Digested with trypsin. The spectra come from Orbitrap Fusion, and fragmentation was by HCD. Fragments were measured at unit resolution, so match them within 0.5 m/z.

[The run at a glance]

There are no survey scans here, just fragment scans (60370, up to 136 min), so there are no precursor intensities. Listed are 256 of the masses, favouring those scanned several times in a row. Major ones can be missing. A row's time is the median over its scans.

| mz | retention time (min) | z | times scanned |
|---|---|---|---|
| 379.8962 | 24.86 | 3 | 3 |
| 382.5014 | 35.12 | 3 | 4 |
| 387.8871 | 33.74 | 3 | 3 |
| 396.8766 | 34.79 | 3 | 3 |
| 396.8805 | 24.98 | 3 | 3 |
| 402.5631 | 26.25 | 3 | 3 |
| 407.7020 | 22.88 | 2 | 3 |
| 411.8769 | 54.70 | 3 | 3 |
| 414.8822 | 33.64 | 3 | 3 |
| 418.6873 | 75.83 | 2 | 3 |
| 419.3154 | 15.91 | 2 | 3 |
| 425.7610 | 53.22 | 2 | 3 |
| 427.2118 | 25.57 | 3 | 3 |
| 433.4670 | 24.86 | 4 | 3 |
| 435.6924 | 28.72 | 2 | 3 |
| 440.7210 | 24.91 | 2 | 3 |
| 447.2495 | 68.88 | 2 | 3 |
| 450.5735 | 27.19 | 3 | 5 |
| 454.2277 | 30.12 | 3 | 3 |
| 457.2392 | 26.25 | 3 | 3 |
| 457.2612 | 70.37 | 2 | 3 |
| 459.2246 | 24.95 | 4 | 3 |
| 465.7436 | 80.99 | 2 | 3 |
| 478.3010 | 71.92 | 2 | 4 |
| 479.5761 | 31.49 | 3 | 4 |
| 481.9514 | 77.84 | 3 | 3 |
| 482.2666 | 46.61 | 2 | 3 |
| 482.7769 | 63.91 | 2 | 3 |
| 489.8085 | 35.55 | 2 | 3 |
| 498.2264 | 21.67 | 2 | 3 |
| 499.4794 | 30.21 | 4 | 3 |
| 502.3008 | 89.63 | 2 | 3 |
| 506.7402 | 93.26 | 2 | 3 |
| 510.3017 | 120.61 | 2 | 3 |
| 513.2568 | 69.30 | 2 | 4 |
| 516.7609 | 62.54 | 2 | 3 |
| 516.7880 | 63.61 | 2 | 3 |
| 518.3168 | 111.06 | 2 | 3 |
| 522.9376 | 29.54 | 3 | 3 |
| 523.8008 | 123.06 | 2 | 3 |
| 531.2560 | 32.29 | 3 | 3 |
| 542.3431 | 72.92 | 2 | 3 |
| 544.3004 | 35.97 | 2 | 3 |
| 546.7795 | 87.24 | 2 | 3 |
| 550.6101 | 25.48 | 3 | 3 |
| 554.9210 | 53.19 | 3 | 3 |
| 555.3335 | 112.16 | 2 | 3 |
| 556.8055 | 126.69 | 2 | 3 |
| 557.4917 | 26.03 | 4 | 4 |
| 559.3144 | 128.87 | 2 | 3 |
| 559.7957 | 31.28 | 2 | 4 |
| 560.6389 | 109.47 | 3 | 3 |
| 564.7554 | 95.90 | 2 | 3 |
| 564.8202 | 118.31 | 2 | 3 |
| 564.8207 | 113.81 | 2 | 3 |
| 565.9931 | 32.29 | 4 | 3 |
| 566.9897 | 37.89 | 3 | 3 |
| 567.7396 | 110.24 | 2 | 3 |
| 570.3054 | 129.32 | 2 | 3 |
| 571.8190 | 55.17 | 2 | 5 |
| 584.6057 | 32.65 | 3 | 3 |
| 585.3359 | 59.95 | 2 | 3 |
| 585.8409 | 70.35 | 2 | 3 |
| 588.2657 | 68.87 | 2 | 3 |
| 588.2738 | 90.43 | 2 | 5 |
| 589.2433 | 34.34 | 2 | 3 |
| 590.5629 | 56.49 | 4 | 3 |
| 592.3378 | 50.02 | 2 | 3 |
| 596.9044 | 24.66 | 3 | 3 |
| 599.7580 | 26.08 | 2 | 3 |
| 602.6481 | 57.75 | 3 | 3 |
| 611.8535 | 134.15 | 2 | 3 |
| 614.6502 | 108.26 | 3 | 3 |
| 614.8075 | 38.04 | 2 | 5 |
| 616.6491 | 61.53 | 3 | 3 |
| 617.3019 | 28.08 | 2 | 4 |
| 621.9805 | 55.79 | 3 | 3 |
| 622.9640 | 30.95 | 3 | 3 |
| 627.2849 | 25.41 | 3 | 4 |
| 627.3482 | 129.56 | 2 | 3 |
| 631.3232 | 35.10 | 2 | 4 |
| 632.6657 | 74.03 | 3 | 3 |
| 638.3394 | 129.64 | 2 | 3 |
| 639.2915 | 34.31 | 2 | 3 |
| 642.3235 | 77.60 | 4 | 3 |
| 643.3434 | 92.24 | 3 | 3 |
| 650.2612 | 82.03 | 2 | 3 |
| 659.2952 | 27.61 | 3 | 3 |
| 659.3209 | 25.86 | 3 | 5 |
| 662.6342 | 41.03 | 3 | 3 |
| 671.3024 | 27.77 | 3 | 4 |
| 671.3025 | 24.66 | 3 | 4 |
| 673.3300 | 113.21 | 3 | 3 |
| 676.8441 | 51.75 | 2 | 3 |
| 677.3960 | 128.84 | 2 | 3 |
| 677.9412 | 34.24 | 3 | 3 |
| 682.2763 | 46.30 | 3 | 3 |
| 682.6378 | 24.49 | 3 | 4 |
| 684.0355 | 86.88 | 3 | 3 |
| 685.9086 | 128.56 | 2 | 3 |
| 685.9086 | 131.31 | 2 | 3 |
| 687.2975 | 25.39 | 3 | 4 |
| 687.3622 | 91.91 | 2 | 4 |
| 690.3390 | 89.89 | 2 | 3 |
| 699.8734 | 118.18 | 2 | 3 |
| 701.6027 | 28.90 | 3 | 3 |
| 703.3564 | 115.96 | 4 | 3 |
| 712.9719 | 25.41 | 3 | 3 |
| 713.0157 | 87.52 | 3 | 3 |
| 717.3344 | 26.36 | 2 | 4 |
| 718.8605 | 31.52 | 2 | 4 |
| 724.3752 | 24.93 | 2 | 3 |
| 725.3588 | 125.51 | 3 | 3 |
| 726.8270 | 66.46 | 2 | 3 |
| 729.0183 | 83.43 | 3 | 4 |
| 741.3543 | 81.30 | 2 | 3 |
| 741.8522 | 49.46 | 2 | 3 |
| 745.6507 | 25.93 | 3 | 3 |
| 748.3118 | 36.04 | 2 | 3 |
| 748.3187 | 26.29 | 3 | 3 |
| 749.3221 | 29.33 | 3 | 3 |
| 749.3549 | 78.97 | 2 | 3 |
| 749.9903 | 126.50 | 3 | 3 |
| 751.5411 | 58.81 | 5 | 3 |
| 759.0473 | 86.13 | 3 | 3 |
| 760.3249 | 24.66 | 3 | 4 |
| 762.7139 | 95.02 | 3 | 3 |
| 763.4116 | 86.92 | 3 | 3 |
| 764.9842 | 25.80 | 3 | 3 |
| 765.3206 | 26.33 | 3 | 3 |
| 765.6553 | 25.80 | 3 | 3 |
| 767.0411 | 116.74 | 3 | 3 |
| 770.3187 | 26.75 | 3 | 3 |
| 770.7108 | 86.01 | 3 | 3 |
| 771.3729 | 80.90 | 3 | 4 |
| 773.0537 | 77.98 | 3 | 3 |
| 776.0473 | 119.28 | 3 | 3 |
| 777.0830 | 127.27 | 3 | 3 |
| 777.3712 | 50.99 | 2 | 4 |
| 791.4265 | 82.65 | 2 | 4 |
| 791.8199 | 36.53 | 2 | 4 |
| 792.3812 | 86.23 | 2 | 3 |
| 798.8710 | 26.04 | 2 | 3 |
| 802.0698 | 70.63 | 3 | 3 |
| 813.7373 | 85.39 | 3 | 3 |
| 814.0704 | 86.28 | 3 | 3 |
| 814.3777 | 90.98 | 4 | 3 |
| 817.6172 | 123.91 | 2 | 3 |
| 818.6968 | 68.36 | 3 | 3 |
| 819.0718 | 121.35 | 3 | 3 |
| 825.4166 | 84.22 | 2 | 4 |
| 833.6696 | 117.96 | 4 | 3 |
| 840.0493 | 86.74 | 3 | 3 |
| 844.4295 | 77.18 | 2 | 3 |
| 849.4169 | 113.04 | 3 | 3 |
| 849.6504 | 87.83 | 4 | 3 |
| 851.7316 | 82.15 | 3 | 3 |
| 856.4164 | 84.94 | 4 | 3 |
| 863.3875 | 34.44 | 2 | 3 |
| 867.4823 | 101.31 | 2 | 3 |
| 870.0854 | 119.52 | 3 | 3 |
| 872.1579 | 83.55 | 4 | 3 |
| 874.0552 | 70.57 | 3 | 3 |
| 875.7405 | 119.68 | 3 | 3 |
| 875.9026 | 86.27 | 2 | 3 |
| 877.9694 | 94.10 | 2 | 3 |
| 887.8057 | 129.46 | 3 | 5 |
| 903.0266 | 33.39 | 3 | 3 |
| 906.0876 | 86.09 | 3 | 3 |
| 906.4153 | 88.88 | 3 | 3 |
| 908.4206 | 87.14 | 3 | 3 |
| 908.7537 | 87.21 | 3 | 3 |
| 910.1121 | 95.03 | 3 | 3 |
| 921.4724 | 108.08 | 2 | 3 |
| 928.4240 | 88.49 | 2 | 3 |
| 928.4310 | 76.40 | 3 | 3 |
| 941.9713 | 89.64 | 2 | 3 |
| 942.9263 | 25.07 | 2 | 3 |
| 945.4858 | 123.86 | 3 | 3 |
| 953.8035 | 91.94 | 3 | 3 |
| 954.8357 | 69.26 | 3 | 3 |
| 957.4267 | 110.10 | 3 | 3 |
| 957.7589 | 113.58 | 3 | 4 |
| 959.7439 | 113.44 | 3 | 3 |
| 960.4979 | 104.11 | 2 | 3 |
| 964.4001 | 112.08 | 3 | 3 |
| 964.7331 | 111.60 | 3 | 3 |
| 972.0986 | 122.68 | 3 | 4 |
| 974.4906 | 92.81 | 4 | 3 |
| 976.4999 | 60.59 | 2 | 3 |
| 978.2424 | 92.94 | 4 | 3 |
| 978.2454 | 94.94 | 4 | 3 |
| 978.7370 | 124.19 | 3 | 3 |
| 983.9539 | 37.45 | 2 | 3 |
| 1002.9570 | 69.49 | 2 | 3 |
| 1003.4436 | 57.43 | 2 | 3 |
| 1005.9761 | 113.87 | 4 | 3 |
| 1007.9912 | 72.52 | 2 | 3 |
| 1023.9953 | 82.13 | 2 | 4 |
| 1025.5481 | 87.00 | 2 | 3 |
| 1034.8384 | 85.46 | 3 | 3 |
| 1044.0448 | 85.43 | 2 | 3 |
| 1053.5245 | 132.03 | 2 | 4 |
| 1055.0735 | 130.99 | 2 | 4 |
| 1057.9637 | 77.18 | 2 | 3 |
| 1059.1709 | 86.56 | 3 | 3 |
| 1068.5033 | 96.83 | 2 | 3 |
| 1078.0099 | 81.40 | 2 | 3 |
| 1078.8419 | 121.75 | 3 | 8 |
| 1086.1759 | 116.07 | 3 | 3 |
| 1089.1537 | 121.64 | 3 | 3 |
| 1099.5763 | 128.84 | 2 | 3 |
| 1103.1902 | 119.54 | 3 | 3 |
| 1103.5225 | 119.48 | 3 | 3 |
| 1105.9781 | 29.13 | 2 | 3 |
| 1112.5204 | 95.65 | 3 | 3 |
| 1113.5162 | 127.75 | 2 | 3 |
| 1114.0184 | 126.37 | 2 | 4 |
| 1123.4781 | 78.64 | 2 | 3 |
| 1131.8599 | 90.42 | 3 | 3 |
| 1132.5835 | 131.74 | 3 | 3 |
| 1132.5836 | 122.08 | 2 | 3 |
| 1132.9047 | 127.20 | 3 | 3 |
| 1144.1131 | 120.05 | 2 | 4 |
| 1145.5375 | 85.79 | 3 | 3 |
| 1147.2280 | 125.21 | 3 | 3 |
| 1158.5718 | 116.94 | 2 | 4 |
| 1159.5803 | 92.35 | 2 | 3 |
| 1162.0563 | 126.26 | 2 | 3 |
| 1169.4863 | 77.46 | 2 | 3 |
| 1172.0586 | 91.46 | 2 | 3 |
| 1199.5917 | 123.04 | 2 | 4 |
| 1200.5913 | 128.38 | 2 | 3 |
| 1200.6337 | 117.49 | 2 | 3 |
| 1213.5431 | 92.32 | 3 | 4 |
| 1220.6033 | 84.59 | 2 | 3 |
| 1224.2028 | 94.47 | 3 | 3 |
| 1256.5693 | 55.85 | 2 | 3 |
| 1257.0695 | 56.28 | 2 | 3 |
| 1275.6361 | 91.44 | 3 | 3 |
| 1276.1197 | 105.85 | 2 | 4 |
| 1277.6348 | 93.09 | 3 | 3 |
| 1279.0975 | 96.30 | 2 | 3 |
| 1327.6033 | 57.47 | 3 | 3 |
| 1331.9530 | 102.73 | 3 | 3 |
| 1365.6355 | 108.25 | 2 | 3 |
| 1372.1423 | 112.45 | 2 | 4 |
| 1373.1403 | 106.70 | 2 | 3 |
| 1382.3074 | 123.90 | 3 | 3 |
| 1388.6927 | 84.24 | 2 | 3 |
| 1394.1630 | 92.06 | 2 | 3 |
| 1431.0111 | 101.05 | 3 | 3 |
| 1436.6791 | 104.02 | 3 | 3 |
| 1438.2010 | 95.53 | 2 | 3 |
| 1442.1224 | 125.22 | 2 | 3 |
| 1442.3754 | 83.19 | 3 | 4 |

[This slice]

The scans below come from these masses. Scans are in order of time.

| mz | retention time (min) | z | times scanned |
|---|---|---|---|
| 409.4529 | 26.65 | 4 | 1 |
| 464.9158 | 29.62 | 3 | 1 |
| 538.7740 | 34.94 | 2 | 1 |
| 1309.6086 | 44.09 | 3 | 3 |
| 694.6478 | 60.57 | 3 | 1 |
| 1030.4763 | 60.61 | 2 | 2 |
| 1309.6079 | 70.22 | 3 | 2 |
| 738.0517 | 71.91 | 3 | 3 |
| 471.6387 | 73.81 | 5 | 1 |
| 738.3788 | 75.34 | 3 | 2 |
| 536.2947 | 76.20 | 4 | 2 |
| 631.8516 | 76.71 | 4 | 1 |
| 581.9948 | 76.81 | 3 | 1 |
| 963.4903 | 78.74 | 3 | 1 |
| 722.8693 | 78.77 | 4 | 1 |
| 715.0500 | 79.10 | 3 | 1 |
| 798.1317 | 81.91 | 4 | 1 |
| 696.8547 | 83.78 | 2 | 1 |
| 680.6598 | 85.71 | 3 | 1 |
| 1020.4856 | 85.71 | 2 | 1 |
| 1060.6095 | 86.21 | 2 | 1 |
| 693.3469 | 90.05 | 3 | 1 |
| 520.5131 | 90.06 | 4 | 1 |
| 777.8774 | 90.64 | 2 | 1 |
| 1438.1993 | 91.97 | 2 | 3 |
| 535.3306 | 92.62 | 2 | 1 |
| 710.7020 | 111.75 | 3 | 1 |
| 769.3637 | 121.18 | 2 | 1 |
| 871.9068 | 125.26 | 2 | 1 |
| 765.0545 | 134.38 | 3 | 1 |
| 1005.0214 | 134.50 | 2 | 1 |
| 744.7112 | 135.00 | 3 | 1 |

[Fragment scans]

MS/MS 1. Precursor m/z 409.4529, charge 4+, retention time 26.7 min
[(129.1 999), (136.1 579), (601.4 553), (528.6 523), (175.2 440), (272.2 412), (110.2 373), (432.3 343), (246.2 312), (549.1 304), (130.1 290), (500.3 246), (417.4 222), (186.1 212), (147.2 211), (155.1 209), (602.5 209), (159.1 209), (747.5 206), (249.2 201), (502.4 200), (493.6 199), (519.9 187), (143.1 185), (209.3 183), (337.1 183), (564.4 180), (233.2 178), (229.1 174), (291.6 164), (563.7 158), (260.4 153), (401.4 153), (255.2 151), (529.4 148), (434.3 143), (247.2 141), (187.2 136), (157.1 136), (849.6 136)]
Sequence: QAGKPYDKDAEWAR
Assignment confidence: fairly confident
Also possible: none found
Fragment assignments: immonium Y at 136.1, y1 at 175.2, y3 at 432.3, y2 at 246.2, immonium W at 159.1, y6 at 747.5, b9 2+ at 502.4, a3 or y2-NH3 at 229.1

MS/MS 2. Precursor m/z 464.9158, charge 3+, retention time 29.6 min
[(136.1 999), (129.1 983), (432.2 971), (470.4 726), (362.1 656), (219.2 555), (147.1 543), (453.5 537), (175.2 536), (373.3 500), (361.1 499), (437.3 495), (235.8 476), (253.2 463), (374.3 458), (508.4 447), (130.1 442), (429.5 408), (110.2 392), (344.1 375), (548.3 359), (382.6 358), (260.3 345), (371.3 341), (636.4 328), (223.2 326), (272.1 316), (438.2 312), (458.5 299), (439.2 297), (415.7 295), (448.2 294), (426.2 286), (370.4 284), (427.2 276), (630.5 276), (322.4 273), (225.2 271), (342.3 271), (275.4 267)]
Sequence: (+27.99)-RHDAQQLQQLK
Assignment confidence: fairly confident
Also possible: none found
Fragment assignments: b3 2+ at 219.2, y1 at 147.1, b3 at 437.3, b4 at 508.4, immonium H at 110.2, y2 at 260.3, b5 at 636.4, y3-H2O at 370.4

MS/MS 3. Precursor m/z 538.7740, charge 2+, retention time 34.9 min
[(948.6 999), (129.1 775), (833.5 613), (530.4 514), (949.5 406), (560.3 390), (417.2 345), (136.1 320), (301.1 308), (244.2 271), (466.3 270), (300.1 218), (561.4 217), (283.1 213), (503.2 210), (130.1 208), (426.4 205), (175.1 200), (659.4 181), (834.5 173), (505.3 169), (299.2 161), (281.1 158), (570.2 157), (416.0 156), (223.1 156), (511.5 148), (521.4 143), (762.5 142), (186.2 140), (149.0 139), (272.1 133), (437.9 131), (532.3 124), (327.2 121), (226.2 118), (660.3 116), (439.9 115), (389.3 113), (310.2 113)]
Sequence: KDACELIER
Assignment confidence: fairly confident
Also possible: none found
Fragment assignments: y8 at 948.6, y7 at 833.5, y4 at 530.4, y8 isotope at 949.5, y3 at 417.2, b2 at 244.2, y1 at 175.1, y5 at 659.4, y7 isotope at 834.5, y6 at 762.5, b2-H2O at 226.2

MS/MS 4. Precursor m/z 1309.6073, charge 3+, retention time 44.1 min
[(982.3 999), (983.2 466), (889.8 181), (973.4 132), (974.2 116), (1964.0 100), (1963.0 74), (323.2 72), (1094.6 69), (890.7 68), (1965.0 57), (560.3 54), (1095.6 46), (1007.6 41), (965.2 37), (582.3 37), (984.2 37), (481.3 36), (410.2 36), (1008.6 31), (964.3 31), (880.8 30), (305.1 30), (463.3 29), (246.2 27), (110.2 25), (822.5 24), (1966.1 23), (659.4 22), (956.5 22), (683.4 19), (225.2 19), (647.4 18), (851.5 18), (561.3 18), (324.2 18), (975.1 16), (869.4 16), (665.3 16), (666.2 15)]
Sequence: DTIRGFKGIMEGEYDHLPEQAFYM(+15.99)VGSIEEAVEK plus a sodium ion in place of a proton (+21.982 Da), site not determined
Assignment confidence: tentative
Also possible: none found
Fragment assignments: b17 2+ or b25 3+ at 982.3, b17-H2O 2+ or b17-NH3 2+ at 973.4, b17 isotope at 1964.0, b17 at 1963.0, b10 2+ at 560.3, immonium H at 110.2, y7-NH3 at 822.5

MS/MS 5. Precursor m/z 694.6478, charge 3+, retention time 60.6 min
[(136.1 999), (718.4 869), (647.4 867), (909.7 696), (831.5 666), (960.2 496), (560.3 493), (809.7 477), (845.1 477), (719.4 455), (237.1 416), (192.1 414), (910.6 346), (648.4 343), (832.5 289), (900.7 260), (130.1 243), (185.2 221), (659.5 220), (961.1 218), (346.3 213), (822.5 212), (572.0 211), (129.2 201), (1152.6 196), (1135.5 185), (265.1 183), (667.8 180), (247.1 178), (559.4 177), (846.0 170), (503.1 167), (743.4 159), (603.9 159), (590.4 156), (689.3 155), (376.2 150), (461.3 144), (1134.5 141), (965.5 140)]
Sequence: YTEADQYGTTVIAGEDAQK with a sodium ion in place of a proton (+21.982 Da) (unlocalised)
Assignment confidence: fairly confident
Also possible: none found
Fragment assignments: immonium Y at 136.1, y7 at 718.4, y6 at 647.4, y17 2+ at 909.7, y8 at 831.5, y18 2+ at 960.2, y15 2+ at 809.7, y16 2+ at 845.1, y7 isotope at 719.4, a2 at 237.1, y6 isotope at 648.4, y8 isotope at 832.5, y1-NH3 at 130.1, y3 at 346.3, y1-H2O at 129.2, b10 at 1152.6, b10-NH3 at 1135.5, b2 at 265.1, b2-H2O at 247.1, y5 at 590.4, b3-H2O at 376.2, y4 at 461.3, b10-H2O at 1134.5

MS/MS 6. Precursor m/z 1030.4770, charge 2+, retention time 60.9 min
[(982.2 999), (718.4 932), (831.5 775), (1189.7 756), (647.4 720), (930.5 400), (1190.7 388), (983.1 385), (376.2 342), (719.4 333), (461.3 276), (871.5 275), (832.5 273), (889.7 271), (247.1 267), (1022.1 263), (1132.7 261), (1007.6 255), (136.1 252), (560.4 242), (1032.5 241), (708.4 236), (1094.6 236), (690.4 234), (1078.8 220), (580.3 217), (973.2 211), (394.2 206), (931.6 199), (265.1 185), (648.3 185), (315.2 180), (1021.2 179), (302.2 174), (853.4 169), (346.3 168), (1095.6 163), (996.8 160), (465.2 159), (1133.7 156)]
Compared with scan 5, this peptide measures about 21.98 Da lighter. Shared peaks include scan 5's b2, y3, y4, y6, y7 and y8.
Sequence: YTEADQYGTTVIAGEDAQK
Assignment confidence: confident
Also possible: none found
Fragment assignments: y7 at 718.4, y8 at 831.5, y12 at 1189.7, y6 at 647.4, y9 at 930.5, y12 isotope at 1190.7, b3-H2O at 376.2, y7 isotope at 719.4, y4 at 461.3, b7 at 871.5, y8 isotope at 832.5, y17-H2O 2+ at 889.7, b2-H2O at 247.1, y11 at 1132.7, b6 at 708.4, b6-H2O at 690.4, b5 at 580.3, b3 at 394.2, y9 isotope at 931.6, b2 at 265.1, y6 isotope at 648.3, b7-H2O at 853.4, y3 at 346.3, b4 at 465.2, y11 isotope at 1133.7

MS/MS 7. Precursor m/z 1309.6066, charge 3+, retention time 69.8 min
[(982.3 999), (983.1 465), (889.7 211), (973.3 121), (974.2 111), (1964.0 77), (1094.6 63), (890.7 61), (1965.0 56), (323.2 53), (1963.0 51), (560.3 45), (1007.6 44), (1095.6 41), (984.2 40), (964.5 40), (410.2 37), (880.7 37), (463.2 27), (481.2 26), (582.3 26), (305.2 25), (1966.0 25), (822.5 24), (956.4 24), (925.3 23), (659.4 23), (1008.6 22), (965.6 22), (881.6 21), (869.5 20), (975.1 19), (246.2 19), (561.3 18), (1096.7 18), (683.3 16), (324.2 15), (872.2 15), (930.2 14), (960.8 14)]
Sequence: DTIRGFKGIMEGEYDHLPEQAFYM(+15.99)VGSIEEAVEK, carrying a sodium ion in place of a proton (+21.982 Da) at an undetermined site
Assignment confidence: tentative
Also possible: none found
Fragment assignments: b17 2+ or b25 3+ at 982.3, b17-H2O 2+ at 973.3, b17 at 1963.0, b10 2+ at 560.3, y7-NH3 at 822.5

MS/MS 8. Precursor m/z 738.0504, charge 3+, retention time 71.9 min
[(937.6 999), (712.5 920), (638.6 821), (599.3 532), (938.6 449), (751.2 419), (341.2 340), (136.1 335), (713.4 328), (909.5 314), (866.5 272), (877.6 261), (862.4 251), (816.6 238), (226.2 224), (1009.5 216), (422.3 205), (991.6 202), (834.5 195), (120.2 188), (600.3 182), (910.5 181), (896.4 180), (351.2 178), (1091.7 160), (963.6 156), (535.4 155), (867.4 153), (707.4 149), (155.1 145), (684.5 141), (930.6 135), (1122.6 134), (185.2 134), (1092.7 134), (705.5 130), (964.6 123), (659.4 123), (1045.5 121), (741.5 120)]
Sequence: RQANELPGAPSQEEAVIAFGK
Assignment confidence: confident
Also possible: none found
Fragment assignments: b9 at 937.6, b6 at 712.5, y12 2+ at 638.6, b5 at 599.3, b9 isotope at 938.6, y15 2+ at 751.2, b6 isotope at 713.4, a9 at 909.5, b8 at 866.5, y4 at 422.3, y8 at 834.5, immonium F at 120.2, b5 isotope at 600.3, b17 2+ at 896.4, y3 at 351.2, y10 at 1091.7, y9 at 963.6, y5 at 535.4, b8 isotope at 867.4, a6 at 684.5, y10 isotope at 1092.7, y7 at 705.5

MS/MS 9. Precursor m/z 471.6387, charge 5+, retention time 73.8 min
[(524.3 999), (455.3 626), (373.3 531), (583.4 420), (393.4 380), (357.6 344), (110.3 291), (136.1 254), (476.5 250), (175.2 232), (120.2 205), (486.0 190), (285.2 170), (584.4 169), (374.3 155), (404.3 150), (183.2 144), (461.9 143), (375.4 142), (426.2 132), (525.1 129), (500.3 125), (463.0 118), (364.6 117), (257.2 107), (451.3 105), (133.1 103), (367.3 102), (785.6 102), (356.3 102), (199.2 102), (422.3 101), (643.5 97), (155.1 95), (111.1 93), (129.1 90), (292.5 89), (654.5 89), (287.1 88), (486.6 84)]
Sequence: HFHLIGSIHMGSHDMAPLPTR
Assignment confidence: fairly confident
Also possible: none found
Fragment assignments: b14 3+ at 524.3, y3 at 373.3, y5 at 583.4, y7 2+ at 393.4, y1 at 175.2, immonium F at 120.2, b2 at 285.2, y5 isotope at 584.4, y3 isotope at 374.3, b3-H2O at 404.3, a2 at 257.2, b14 2+ or y7 at 785.6, y3-NH3 at 356.3, b3 at 422.3, y6 at 654.5

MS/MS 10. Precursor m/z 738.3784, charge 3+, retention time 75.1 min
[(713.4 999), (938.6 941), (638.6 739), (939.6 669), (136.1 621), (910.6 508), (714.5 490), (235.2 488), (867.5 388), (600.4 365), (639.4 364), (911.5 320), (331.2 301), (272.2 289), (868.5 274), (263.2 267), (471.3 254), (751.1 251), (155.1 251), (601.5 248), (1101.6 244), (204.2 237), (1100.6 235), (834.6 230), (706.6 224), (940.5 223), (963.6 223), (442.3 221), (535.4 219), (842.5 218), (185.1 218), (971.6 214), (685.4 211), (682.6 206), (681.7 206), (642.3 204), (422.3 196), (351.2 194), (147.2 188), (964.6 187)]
Compared with scan 8, this peptide measures about 0.98 Da heavier. The peaks in common include that scan's y3, y4, y5, y8, y9, y12 2+ and y15 2+.
Sequence: RQAN(+0.98)ELPGAPSQEEAVIAFGK
Assignment confidence: leaning
Also possible: RQ(+0.98)ANELPGAPSQEEAVIAFGK (doubtful)
The doubt is over which residue is modified.
Fragment assignments (best match): b6 at 713.4, b9 at 938.6, y12 2+ at 638.6, b9 isotope at 939.6, a9 at 910.6, b6 isotope at 714.5, b8 at 867.5, b5 at 600.4, b8 isotope at 868.5, b4 at 471.3, y15 2+ at 751.1, y2 at 204.2, y8 at 834.6, y9 at 963.6, y5 at 535.4, a6 at 685.4, b13-H2O 2+ at 681.7, y4 at 422.3, y3 at 351.2, y1 at 147.2

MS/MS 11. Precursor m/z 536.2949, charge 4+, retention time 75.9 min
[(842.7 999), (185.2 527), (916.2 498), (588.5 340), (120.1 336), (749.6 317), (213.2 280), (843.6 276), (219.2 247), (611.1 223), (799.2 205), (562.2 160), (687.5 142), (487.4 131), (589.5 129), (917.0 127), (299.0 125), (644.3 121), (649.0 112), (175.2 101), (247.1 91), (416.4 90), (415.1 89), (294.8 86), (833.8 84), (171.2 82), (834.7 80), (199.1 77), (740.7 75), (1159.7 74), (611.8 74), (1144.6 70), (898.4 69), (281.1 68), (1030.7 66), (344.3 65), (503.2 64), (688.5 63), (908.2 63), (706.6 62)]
Sequence: IVVFSVSNHEEDVVTALKR
Assignment confidence: confident
Also possible: none found
Fragment assignments: y15 2+ at 842.7, a2 at 185.2, y16 2+ at 916.2, y5 at 588.5, immonium F at 120.1, y13 2+ at 749.6, b2 at 213.2, y16 3+ at 611.1, y14 2+ at 799.2, y15 3+ at 562.2, y6 at 687.5, y4 at 487.4, y5 isotope at 589.5, y17 3+ at 644.3, y11 2+ at 649.0, y1 at 175.2, y3 at 416.4, y5 2+ at 294.8, y10 at 1159.7, y9 at 1030.7, y6 isotope at 688.5

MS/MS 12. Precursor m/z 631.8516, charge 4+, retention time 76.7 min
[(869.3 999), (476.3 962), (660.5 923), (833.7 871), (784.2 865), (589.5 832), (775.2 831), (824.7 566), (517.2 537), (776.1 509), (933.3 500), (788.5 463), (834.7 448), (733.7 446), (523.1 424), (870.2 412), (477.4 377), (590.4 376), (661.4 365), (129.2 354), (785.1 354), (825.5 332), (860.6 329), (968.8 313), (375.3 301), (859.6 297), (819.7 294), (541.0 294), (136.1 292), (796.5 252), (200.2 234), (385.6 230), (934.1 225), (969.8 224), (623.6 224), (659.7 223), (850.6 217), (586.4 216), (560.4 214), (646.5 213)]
Sequence: KLFKEPGVQHTAETVAQALTISR
Assignment confidence: fairly confident
Also possible: none found
Fragment assignments: b16 2+ at 869.3, y4 at 476.3, y6 at 660.5, b15 2+ at 833.7, b14 2+ at 784.2, y5 at 589.5, b17 2+ at 933.3, y7 at 788.5, b13 2+ at 733.7, b14 3+ at 523.1, y4 isotope at 477.4, y5 isotope at 590.4, y6 isotope at 661.4, b18 2+ at 968.8, y3 at 375.3, y8 at 859.6, b5 at 646.5

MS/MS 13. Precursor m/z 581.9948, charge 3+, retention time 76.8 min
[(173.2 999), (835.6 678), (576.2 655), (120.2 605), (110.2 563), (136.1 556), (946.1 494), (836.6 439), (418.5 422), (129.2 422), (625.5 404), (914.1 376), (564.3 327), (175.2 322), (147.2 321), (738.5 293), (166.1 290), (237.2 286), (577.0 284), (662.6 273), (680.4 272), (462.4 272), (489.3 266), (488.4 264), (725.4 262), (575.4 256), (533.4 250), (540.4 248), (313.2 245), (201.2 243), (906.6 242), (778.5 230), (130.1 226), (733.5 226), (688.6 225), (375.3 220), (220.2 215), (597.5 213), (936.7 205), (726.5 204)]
Sequence: HTQLLGQMPLHISLR
Assignment confidence: confident
Also possible: none found
Fragment assignments: y7 at 835.6, b2 2+ at 120.2, immonium H at 110.2, y7 isotope at 836.6, y7 2+ at 418.5, y5 at 625.5, y1 at 175.2, y6 at 738.5, y12-H2O 2+ at 680.4, b4-H2O at 462.4, y4 at 488.4, b5-H2O at 575.4, y5 2+ at 313.2, b7 at 778.5, y3 at 375.3

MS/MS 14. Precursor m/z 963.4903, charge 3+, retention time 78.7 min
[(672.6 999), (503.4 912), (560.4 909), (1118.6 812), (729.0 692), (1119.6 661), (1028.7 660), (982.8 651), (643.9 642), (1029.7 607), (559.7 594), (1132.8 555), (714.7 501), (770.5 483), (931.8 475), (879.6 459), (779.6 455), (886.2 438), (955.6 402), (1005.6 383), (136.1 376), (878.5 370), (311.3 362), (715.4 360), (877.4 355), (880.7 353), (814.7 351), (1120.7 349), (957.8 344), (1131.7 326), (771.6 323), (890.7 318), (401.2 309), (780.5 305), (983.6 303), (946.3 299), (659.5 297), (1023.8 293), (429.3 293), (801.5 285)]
Sequence: GFSHPVDHQLPAGITAECPTQTEIVLK
Assignment confidence: fairly confident
Also possible: none found
Fragment assignments: b13 2+ at 672.6, b9 2+ at 503.4, b10 at 1118.6, b14 2+ at 729.0, b10 isotope at 1119.6, y9 at 1028.7, b12 2+ at 643.9, y21 2+ at 1132.8, b17 2+ at 879.6, b15 2+ at 779.6, y17 2+ at 886.2, b9 at 1005.6, b8 or b25 3+ at 877.4, prec-H2O 3+ at 957.8, y10 at 1131.7, b4 at 429.3

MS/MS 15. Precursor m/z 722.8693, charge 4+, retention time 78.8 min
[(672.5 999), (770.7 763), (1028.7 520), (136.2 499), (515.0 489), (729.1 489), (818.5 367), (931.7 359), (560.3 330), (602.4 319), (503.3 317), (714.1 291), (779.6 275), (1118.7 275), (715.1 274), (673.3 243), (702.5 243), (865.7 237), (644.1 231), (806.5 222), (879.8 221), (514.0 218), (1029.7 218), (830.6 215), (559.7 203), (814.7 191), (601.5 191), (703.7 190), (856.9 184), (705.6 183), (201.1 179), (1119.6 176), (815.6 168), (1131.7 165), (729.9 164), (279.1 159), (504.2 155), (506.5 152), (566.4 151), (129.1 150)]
The same neutral mass as scan 14, at another charge and at about the same time. The peaks in common include scan 14's b10, b12 2+, b13 2+, b14 2+, b15 2+, b17 2+, y9 and y10.
Sequence: GFSHPVDHQLPAGITAECPTQTEIVLK
Assignment confidence: fairly confident
Also possible: none found
Fragment assignments: b13 2+ at 672.5, b15-H2O 2+ at 770.7, y9 at 1028.7, y9 2+ at 515.0, b14 2+ at 729.1, y8 at 931.7, b9 2+ at 503.3, b15 2+ at 779.6, b10 at 1118.7, y6 at 702.5, b12 2+ at 644.1, b17 2+ at 879.8, y9 isotope at 1029.7, y7 at 830.6, y5 at 601.5, b10 isotope at 1119.6, y10 at 1131.7, y10 2+ at 566.4, y1-H2O at 129.1

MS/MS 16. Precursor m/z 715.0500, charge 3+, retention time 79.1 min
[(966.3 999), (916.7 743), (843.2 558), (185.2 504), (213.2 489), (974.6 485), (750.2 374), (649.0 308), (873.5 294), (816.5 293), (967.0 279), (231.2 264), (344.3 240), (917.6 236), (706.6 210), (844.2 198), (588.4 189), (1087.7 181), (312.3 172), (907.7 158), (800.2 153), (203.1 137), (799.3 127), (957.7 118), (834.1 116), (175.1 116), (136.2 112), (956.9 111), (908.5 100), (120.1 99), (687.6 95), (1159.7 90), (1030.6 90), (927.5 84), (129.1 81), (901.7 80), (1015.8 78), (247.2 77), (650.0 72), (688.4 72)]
Against scan 11, the neutral mass is about 0.98 Da heavier. Recurring here: scan 11's y1, y5, y6, y9, y10, y11 2+, y14 2+ and y15 2+.
Sequence: IVVFSVSN(+0.98)HEEDVVTALKR
Assignment confidence: fairly confident
Also possible: none found
Fragment assignments: y17 2+ at 966.3, y16 2+ at 916.7, y15 2+ at 843.2, a2 at 185.2, b2 at 213.2, y13 2+ at 750.2, y11 2+ at 649.0, y6 2+ or y9 3+ at 344.3, y12 2+ at 706.6, y5 at 588.4, b3 at 312.3, y16-H2O 2+ at 907.7, y14 2+ at 799.3, y15-H2O 2+ at 834.1, y1 at 175.1, immonium F at 120.1, y6 at 687.6, y10 at 1159.7, y9 at 1030.6, y8 at 901.7, y18 2+ at 1015.8

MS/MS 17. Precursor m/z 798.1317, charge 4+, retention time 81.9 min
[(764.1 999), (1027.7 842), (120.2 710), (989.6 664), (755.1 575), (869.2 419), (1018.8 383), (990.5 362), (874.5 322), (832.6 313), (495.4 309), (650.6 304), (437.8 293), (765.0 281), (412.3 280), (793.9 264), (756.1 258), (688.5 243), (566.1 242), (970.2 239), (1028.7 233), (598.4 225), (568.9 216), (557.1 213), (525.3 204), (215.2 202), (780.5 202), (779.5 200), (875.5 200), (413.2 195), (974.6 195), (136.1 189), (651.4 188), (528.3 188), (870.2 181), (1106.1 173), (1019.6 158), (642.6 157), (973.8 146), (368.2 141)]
Sequence: ELEGHNVLTHLGPEPLSDDFN(+0.98)GEYLHQK
Assignment confidence: fairly confident
Also possible: none found
Fragment assignments: b14 2+ at 764.1, b19 2+ at 1027.7, immonium F at 120.2, y8 at 989.6, b14-H2O 2+ at 755.1, b16 2+ at 869.2, b19-H2O 2+ at 1018.8, y8 isotope at 990.5, y7 at 874.5, y14 2+ at 832.6, y8 2+ at 495.4, y7 2+ or b8-H2O 2+ at 437.8, y3 at 412.3, prec-H2O 4+ at 793.9, y5 at 688.5, b10 2+ or b5 at 566.1, b18 2+ at 970.2, y15 3+ at 598.4, y9 2+ at 568.9, y4 at 525.3, a2 or b4 2+ at 215.2, b7 at 779.5, y7 isotope at 875.5, immonium Y at 136.1

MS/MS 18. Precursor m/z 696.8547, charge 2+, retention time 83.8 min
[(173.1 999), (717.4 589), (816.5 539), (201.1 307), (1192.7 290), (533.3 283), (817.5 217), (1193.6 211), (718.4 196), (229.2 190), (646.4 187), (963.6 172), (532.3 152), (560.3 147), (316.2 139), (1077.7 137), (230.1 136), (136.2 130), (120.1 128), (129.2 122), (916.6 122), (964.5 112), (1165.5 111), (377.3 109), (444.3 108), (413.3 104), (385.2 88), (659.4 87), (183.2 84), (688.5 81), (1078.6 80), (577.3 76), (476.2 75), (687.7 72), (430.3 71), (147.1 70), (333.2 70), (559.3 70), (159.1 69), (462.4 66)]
Sequence: TVDNFVALAT(+27.99)GEK
Assignment confidence: fairly confident
Also possible: none found
Fragment assignments: a2 at 173.1, y7 at 717.4, y8 at 816.5, b2 at 201.1, y11 at 1192.7, y5 at 533.3, y8 isotope at 817.5, y11 isotope at 1193.6, y7 isotope at 718.4, y6 at 646.4, y9 at 963.6, b5-NH3 at 560.3, b3 at 316.2, y10 at 1077.7, immonium F at 120.1, y1-H2O at 129.2, y9 isotope at 964.5, y4-H2O at 444.3, b4-NH3 at 413.3, b6-NH3 at 659.4, b2-H2O at 183.2, y10 isotope at 1078.6, b5 at 577.3, b4 at 430.3, y1 at 147.1, y3 at 333.2, b5-H2O at 559.3, y4 at 462.4

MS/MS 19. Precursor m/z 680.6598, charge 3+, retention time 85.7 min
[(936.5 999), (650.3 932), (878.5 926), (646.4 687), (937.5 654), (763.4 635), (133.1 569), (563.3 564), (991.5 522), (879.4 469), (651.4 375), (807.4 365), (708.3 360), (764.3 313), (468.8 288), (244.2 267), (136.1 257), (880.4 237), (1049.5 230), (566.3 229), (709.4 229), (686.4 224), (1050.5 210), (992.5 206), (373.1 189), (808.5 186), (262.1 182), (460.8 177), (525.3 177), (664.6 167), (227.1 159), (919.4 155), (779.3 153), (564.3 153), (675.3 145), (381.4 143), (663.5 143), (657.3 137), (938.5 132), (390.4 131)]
Sequence: NHLNGN[+0.9840]GVEIIDISPMGCR
Assignment confidence: tentative
Also possible: NHLN[+0.9840]GNGVEIIDISPMGCR (doubtful)
The doubt is over which residue is modified.
Fragment assignments (best match): b9 at 936.5, y6 at 650.3, y8 at 878.5, b9 isotope at 937.5, y7 at 763.4, y5 at 563.3, y9 at 991.5, y8 isotope at 879.4, b8 at 807.4, b7 at 708.3, y7 isotope at 764.3, b9 2+ at 468.8, b10 at 1049.5, y13-H2O 2+ at 686.4, y9 isotope at 992.5, b8 isotope at 808.5, b10 2+ at 525.3, b9-NH3 at 919.4, y5 isotope at 564.3

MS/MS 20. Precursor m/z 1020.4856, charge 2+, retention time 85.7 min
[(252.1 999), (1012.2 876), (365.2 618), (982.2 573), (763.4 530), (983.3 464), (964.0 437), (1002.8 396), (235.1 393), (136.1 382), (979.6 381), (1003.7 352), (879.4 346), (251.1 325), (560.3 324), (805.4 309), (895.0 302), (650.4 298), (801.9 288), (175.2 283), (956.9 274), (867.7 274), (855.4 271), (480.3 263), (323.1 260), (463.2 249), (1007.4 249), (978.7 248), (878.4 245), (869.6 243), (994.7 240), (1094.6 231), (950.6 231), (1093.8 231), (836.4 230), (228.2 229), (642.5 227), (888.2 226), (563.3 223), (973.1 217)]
Sequence: NHLN[+0.9840]GNGVEIIDISPMGCR
Assignment confidence: fairly confident
Also possible: NHLNGN[+0.9840]GVEIIDISPMGCR (doubtful)
The doubt is over which residue is modified.
Fragment assignments (best match): b2 at 252.1, b3 at 365.2, y7 at 763.4, b2-NH3 at 235.1, y17 2+ at 895.0, y6 at 650.4, y1 at 175.2, b4 at 480.3, b4-NH3 at 463.2, y8 at 878.4, y5 at 563.3

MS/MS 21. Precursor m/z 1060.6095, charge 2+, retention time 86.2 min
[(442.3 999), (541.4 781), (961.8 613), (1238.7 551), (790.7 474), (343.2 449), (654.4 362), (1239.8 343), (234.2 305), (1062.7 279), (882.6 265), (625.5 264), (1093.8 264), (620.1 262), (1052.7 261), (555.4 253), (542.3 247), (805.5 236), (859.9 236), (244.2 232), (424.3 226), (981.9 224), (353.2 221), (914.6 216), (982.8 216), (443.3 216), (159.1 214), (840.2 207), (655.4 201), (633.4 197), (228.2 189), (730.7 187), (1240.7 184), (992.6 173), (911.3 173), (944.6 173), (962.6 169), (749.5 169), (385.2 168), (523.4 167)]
Sequence: VVTAAVILDPARPIAGLNDSK
Assignment confidence: fairly confident
Also possible: none found
Fragment assignments: b5 at 442.3, b6 at 541.4, y19 2+ at 961.8, y12 at 1238.7, y15 2+ at 790.7, a4 at 343.2, b7 at 654.4, y12 isotope at 1239.8, y2 at 234.2, b9 at 882.6, y12 2+ at 620.1, b6 isotope at 542.3, b5-H2O at 424.3, b4-H2O at 353.2, y9 at 914.6, b5 isotope at 443.3, y16 2+ at 840.2, b7 isotope at 655.4, y6 at 633.4, y18 2+ at 911.3, b8-H2O at 749.5, b6-H2O at 523.4

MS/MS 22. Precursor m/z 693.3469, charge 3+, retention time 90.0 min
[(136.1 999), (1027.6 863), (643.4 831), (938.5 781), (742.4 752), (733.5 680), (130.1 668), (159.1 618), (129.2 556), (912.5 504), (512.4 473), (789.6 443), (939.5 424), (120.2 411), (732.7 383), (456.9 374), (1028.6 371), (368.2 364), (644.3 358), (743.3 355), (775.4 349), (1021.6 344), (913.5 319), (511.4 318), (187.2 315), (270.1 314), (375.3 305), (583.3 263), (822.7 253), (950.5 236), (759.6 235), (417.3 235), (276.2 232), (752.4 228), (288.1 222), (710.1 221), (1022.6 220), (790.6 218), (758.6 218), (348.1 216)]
Sequence: DATFKPDYLDGLVMHVEK
Assignment confidence: confident
Also possible: none found
Fragment assignments: immonium Y at 136.1, y9 at 1027.6, y5 at 643.4, b8 at 938.5, y6 at 742.4, a2 at 159.1, y1-H2O at 129.2, y8 at 912.5, y4 at 512.4, b8 isotope at 939.5, immonium F at 120.2, y8 2+ at 456.9, y9 isotope at 1028.6, y5 isotope at 644.3, y6 isotope at 743.3, b7 at 775.4, y8 isotope at 913.5, b2 at 187.2, y3 at 375.3, y14 2+ at 822.7, b4-H2O at 417.3, y2 at 276.2, b3 at 288.1, y12 2+ at 710.1, y13 2+ at 758.6

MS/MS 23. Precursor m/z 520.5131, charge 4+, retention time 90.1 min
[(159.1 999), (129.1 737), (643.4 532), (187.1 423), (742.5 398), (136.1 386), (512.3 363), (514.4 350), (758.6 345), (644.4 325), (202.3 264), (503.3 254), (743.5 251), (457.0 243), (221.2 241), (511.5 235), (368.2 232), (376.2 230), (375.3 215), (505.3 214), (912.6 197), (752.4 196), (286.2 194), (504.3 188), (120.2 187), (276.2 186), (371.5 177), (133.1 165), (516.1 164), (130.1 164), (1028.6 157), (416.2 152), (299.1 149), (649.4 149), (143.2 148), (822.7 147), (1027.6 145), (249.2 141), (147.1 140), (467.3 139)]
Sequence: DATFKPDYLDGLVMHVEK with an M+1 precursor
Assignment confidence: confident
Also possible: none found
Fragment assignments: a2 at 159.1, y1-H2O at 129.1, y5 at 643.4, b2 at 187.1, y6 at 742.5, immonium Y at 136.1, y4 at 512.3, y9 2+ at 514.4, y13 2+ at 758.6, y6 isotope at 743.5, y8 2+ at 457.0, y3 at 375.3, y9-H2O 2+ at 505.3, y8 at 912.6, immonium F at 120.2, y2 at 276.2, prec-H2O 4+ at 516.1, y14 2+ at 822.7, y9 at 1027.6, y1 at 147.1

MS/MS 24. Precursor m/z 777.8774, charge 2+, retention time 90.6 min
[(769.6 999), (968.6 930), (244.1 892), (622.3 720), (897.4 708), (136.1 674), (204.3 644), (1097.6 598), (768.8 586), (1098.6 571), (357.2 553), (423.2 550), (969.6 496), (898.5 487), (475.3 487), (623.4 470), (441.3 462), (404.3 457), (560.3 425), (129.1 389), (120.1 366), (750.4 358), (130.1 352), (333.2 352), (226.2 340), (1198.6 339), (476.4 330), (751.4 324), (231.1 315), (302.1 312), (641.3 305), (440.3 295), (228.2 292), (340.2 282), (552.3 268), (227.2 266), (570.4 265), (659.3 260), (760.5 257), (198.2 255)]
Sequence: QDLTEAFQFAAEGK
Assignment confidence: confident
Also possible: none found
Fragment assignments: y9 at 968.6, b2 at 244.1, y6 at 622.3, y8 at 897.4, y2 at 204.3, y10 at 1097.6, prec-H2O 2+ at 768.8, b3 at 357.2, y9 isotope at 969.6, y8 isotope at 898.5, y5 at 475.3, y4 at 404.3, y1-H2O at 129.1, immonium F at 120.1, y7 at 750.4, y3 at 333.2, b2-H2O at 226.2, y11 at 1198.6, b6-NH3 at 641.3, b4-H2O at 440.3, b3-NH3 at 340.2, b5-NH3 at 570.4

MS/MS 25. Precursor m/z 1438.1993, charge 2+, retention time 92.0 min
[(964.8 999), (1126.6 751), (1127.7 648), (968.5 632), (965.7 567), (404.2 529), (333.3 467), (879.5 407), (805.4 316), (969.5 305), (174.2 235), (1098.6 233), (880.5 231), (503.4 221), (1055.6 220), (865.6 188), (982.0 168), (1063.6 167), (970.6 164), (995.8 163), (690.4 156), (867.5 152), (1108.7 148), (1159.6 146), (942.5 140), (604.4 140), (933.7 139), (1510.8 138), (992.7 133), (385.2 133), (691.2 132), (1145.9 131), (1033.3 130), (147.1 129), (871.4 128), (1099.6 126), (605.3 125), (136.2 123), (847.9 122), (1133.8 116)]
Sequence: YVLTGRYDSAPATDGSGTALGW(+31.99)TVAWK
Assignment confidence: fairly confident
Also possible: none found
Fragment assignments: b10 at 1126.6, b10 isotope at 1127.7, b8 at 968.5, y3 at 404.2, y2 at 333.3, y7 at 879.5, y6-NH3 at 805.4, b8 isotope at 969.5, a10 at 1098.6, y7 isotope at 880.5, y4 at 503.4, b9 at 1055.6, y9 at 1063.6, b6 at 690.4, b10-H2O at 1108.7, b19 2+ at 942.5, y5 at 604.4, b14 at 1510.8, y8 at 992.7, y1 at 147.1

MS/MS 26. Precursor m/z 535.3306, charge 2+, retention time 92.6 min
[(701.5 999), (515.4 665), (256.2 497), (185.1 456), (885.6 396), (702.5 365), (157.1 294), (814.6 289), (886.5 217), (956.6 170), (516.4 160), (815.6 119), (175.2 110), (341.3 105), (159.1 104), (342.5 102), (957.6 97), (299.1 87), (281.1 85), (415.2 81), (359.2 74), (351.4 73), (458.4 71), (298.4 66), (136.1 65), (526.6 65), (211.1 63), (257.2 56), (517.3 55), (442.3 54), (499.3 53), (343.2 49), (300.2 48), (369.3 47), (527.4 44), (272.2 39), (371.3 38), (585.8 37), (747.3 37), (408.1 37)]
Sequence: LAALWGVALR
Assignment confidence: confident
Also possible: none found
Fragment assignments: y6 at 701.5, y5 at 515.4, b3 at 256.2, b2 at 185.1, y8 at 885.6, y6 isotope at 702.5, a2 or y1-H2O at 157.1, y7 at 814.6, y8 isotope at 886.5, y9 at 956.6, y5 isotope at 516.4, y7 isotope at 815.6, y1 at 175.2, a4 or y3-H2O at 341.3, immonium W at 159.1, y9 isotope at 957.6, y3 at 359.2, y4 at 458.4, prec-H2O 2+ at 526.6, b4 at 369.3

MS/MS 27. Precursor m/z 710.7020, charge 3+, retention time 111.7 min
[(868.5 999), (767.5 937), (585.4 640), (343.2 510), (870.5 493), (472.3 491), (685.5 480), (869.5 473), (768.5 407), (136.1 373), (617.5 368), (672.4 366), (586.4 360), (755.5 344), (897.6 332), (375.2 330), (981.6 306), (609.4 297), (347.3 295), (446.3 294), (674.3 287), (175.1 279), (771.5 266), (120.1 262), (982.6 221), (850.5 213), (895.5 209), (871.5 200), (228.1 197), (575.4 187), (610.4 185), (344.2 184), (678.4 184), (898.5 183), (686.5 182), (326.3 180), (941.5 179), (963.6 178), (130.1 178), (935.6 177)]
Sequence: no confident match

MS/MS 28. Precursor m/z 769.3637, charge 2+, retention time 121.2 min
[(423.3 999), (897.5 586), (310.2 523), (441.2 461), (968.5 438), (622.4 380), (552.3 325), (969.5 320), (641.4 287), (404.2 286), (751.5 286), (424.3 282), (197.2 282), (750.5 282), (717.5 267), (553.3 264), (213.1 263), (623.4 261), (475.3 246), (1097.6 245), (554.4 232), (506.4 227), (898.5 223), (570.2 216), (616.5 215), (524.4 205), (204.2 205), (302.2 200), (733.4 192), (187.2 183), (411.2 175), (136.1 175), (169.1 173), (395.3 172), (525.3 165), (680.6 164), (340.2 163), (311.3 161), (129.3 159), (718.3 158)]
Relative to scan 24, this peptide measures about 17.03 Da lighter. Recurring here: scan 24's y2, y4, y5, y6, y7, y8, y9 and y10. Shifted by that mass: scan 24's b3 to 340.2.
Sequence: (-17.03)-QDLTEAFQFAAEGK
Assignment confidence: confident
Also possible: none found
Fragment assignments: b4-H2O at 423.3, y8 at 897.5, b4 at 441.2, y9 at 968.5, y6 at 622.4, b5-H2O at 552.3, y9 isotope at 969.5, b6 at 641.4, y4 at 404.2, y7 at 750.5, y5 at 475.3, y10 at 1097.6, y8 isotope at 898.5, b5 at 570.2, y2 at 204.2, y7-NH3 at 733.4, y2-NH3 at 187.2, b3 at 340.2

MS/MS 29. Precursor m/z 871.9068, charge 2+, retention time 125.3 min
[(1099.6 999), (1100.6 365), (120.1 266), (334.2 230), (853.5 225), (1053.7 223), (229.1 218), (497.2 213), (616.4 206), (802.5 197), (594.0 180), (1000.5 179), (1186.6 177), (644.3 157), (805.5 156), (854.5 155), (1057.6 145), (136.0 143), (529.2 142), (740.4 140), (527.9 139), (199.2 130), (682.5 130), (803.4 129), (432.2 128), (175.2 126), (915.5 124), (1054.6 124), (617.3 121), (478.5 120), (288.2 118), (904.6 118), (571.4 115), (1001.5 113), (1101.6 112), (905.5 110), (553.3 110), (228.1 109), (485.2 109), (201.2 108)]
Sequence: (+27.99)-TGFYMSLIGTPDEQR
Assignment confidence: leaning
Also possible: T(+27.99)GFYMSLIGTPDEQR (doubtful)
The doubt is over which residue is modified.
Fragment assignments (best match): b10 at 1099.6, b10 isotope at 1100.6, immonium F at 120.1, b3 at 334.2, b4 at 497.2, y7 at 802.5, y5 at 644.3, immonium Y at 136.0, y7 isotope at 803.4, y3 at 432.2, y1 at 175.2, y8 at 915.5

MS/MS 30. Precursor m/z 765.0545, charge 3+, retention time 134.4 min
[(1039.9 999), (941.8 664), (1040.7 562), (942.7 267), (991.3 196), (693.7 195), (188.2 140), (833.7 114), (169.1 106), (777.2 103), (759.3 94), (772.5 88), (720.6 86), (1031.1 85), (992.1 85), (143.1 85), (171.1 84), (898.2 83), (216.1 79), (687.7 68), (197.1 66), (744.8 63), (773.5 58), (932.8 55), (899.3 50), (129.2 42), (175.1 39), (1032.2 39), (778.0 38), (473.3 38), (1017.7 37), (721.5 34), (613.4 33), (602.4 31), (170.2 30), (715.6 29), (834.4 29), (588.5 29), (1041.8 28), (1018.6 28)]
Sequence: unassigned

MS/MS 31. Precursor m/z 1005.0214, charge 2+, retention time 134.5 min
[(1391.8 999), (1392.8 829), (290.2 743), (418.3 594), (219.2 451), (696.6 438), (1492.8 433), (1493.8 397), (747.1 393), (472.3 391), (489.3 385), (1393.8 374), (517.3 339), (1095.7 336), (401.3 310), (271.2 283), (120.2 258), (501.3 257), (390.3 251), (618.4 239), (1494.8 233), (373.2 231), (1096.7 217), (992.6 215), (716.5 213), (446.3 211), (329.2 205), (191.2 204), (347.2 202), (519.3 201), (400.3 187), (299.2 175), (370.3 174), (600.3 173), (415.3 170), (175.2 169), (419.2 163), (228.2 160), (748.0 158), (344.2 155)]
Sequence: AFAAGVTPAQCFEMLALIR
Assignment confidence: fairly confident
Also possible: none found
Fragment assignments: y12 at 1391.8, y12 isotope at 1392.8, b3 at 290.2, b5 at 418.3, b2 at 219.2, y12 2+ at 696.6, y13 at 1492.8, y13 isotope at 1493.8, y13 2+ at 747.1, y4 at 472.3, a6 at 489.3, b6 at 517.3, y9 at 1095.7, y3 at 401.3, y2-NH3 at 271.2, immonium F at 120.2, a5 at 390.3, b7 at 618.4, y9 isotope at 1096.7, y8 at 992.6, y6 at 716.5, a2 at 191.2, b5-H2O at 400.3, b7-H2O at 600.3, y1 at 175.2, b5 isotope at 419.2, b4-NH3 at 344.2

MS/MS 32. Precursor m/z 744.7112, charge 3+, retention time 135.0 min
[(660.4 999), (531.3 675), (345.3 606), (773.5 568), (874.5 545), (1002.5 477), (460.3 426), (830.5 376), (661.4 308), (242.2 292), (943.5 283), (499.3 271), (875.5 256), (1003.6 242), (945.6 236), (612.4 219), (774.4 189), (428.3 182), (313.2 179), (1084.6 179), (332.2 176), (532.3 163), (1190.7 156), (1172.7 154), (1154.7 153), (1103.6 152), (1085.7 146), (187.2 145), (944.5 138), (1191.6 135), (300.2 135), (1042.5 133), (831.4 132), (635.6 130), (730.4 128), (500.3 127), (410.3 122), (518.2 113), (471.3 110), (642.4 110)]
Sequence: AGLADAICDLVSTGATLEAN[+0.9840]GLR
Assignment confidence: fairly confident
Also possible: none found
Fragment assignments: y6 at 660.4, y5 at 531.3, y3 at 345.3, y7 at 773.5, y8 at 874.5, y10 at 1002.5, y4 at 460.3, b9 at 830.5, y6 isotope at 661.4, b3 at 242.2, b10 at 943.5, b6 at 499.3, y8 isotope at 875.5, y10 isotope at 1003.6, y9 at 945.6, b7 at 612.4, y7 isotope at 774.4, b5 at 428.3, b4 at 313.2, y5 isotope at 532.3, y12 at 1190.7, y12-H2O at 1172.7, y11 at 1103.6, y12 isotope at 1191.6, b11 at 1042.5, b9 isotope at 831.4, b14-H2O 2+ at 635.6, b16 2+ at 730.4, b5-H2O at 410.3, a6 at 471.3, y6-H2O at 642.4

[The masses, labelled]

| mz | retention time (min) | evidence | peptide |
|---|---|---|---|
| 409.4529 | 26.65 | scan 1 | QAGKPYDKDAEWAR |
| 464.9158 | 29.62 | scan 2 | (+27.99)-RHDAQQLQQLK |
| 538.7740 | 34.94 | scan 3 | KDACELIER |
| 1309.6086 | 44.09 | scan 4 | DTIRGFKGIMEGEYDHLPEQAFYM(+15.99)VGSIEEAVEK, carrying a sodium ion in place of a proton (+21.982 Da) at an undetermined site (only a guess) |
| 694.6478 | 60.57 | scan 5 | YTEADQYGTTVIAGEDAQK with a sodium ion in place of a proton (+21.982 Da) (unlocalised) |
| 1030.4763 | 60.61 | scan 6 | YTEADQYGTTVIAGEDAQK |
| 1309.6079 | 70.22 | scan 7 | DTIRGFKGIMEGEYDHLPEQAFYM(+15.99)VGSIEEAVEK with a sodium ion in place of a proton (+21.982 Da); the site is not settled (only a guess) |
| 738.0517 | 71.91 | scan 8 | RQANELPGAPSQEEAVIAFGK |
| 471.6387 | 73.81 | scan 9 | HFHLIGSIHMGSHDMAPLPTR |
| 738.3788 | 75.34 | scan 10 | RQAN(+0.98)ELPGAPSQEEAVIAFGK (site uncertain) |
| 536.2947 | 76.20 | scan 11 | IVVFSVSNHEEDVVTALKR |
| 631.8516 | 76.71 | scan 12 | KLFKEPGVQHTAETVAQALTISR |
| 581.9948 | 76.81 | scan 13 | HTQLLGQMPLHISLR |
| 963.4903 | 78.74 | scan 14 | GFSHPVDHQLPAGITAECPTQTEIVLK |
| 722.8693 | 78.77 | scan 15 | GFSHPVDHQLPAGITAECPTQTEIVLK |
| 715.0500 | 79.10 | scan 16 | IVVFSVSN(+0.98)HEEDVVTALKR |
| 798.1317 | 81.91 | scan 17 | ELEGHNVLTHLGPEPLSDDFN(+0.98)GEYLHQK |
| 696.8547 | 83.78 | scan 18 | TVDNFVALAT(+27.99)GEK |
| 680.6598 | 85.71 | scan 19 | NHLNGN[+0.9840]GVEIIDISPMGCR (site uncertain) |
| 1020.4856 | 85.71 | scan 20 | NHLN[+0.9840]GNGVEIIDISPMGCR (site uncertain) |
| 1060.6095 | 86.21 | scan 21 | VVTAAVILDPARPIAGLNDSK |
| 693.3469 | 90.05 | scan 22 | DATFKPDYLDGLVMHVEK |
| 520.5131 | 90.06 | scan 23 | DATFKPDYLDGLVMHVEK with an M+1 precursor |
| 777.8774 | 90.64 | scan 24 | QDLTEAFQFAAEGK |
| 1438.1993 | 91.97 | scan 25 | YVLTGRYDSAPATDGSGTALGW(+31.99)TVAWK |
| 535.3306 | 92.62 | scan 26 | LAALWGVALR |
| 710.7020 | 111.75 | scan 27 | unknown |
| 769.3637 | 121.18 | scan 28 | (-17.03)-QDLTEAFQFAAEGK |
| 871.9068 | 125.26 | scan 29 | (+27.99)-TGFYMSLIGTPDEQR (site uncertain) |
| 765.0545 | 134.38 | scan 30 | unknown |
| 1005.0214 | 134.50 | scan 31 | AFAAGVTPAQCFEMLALIR |
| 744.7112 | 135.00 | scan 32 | AGLADAICDLVSTGATLEAN[+0.9840]GLR |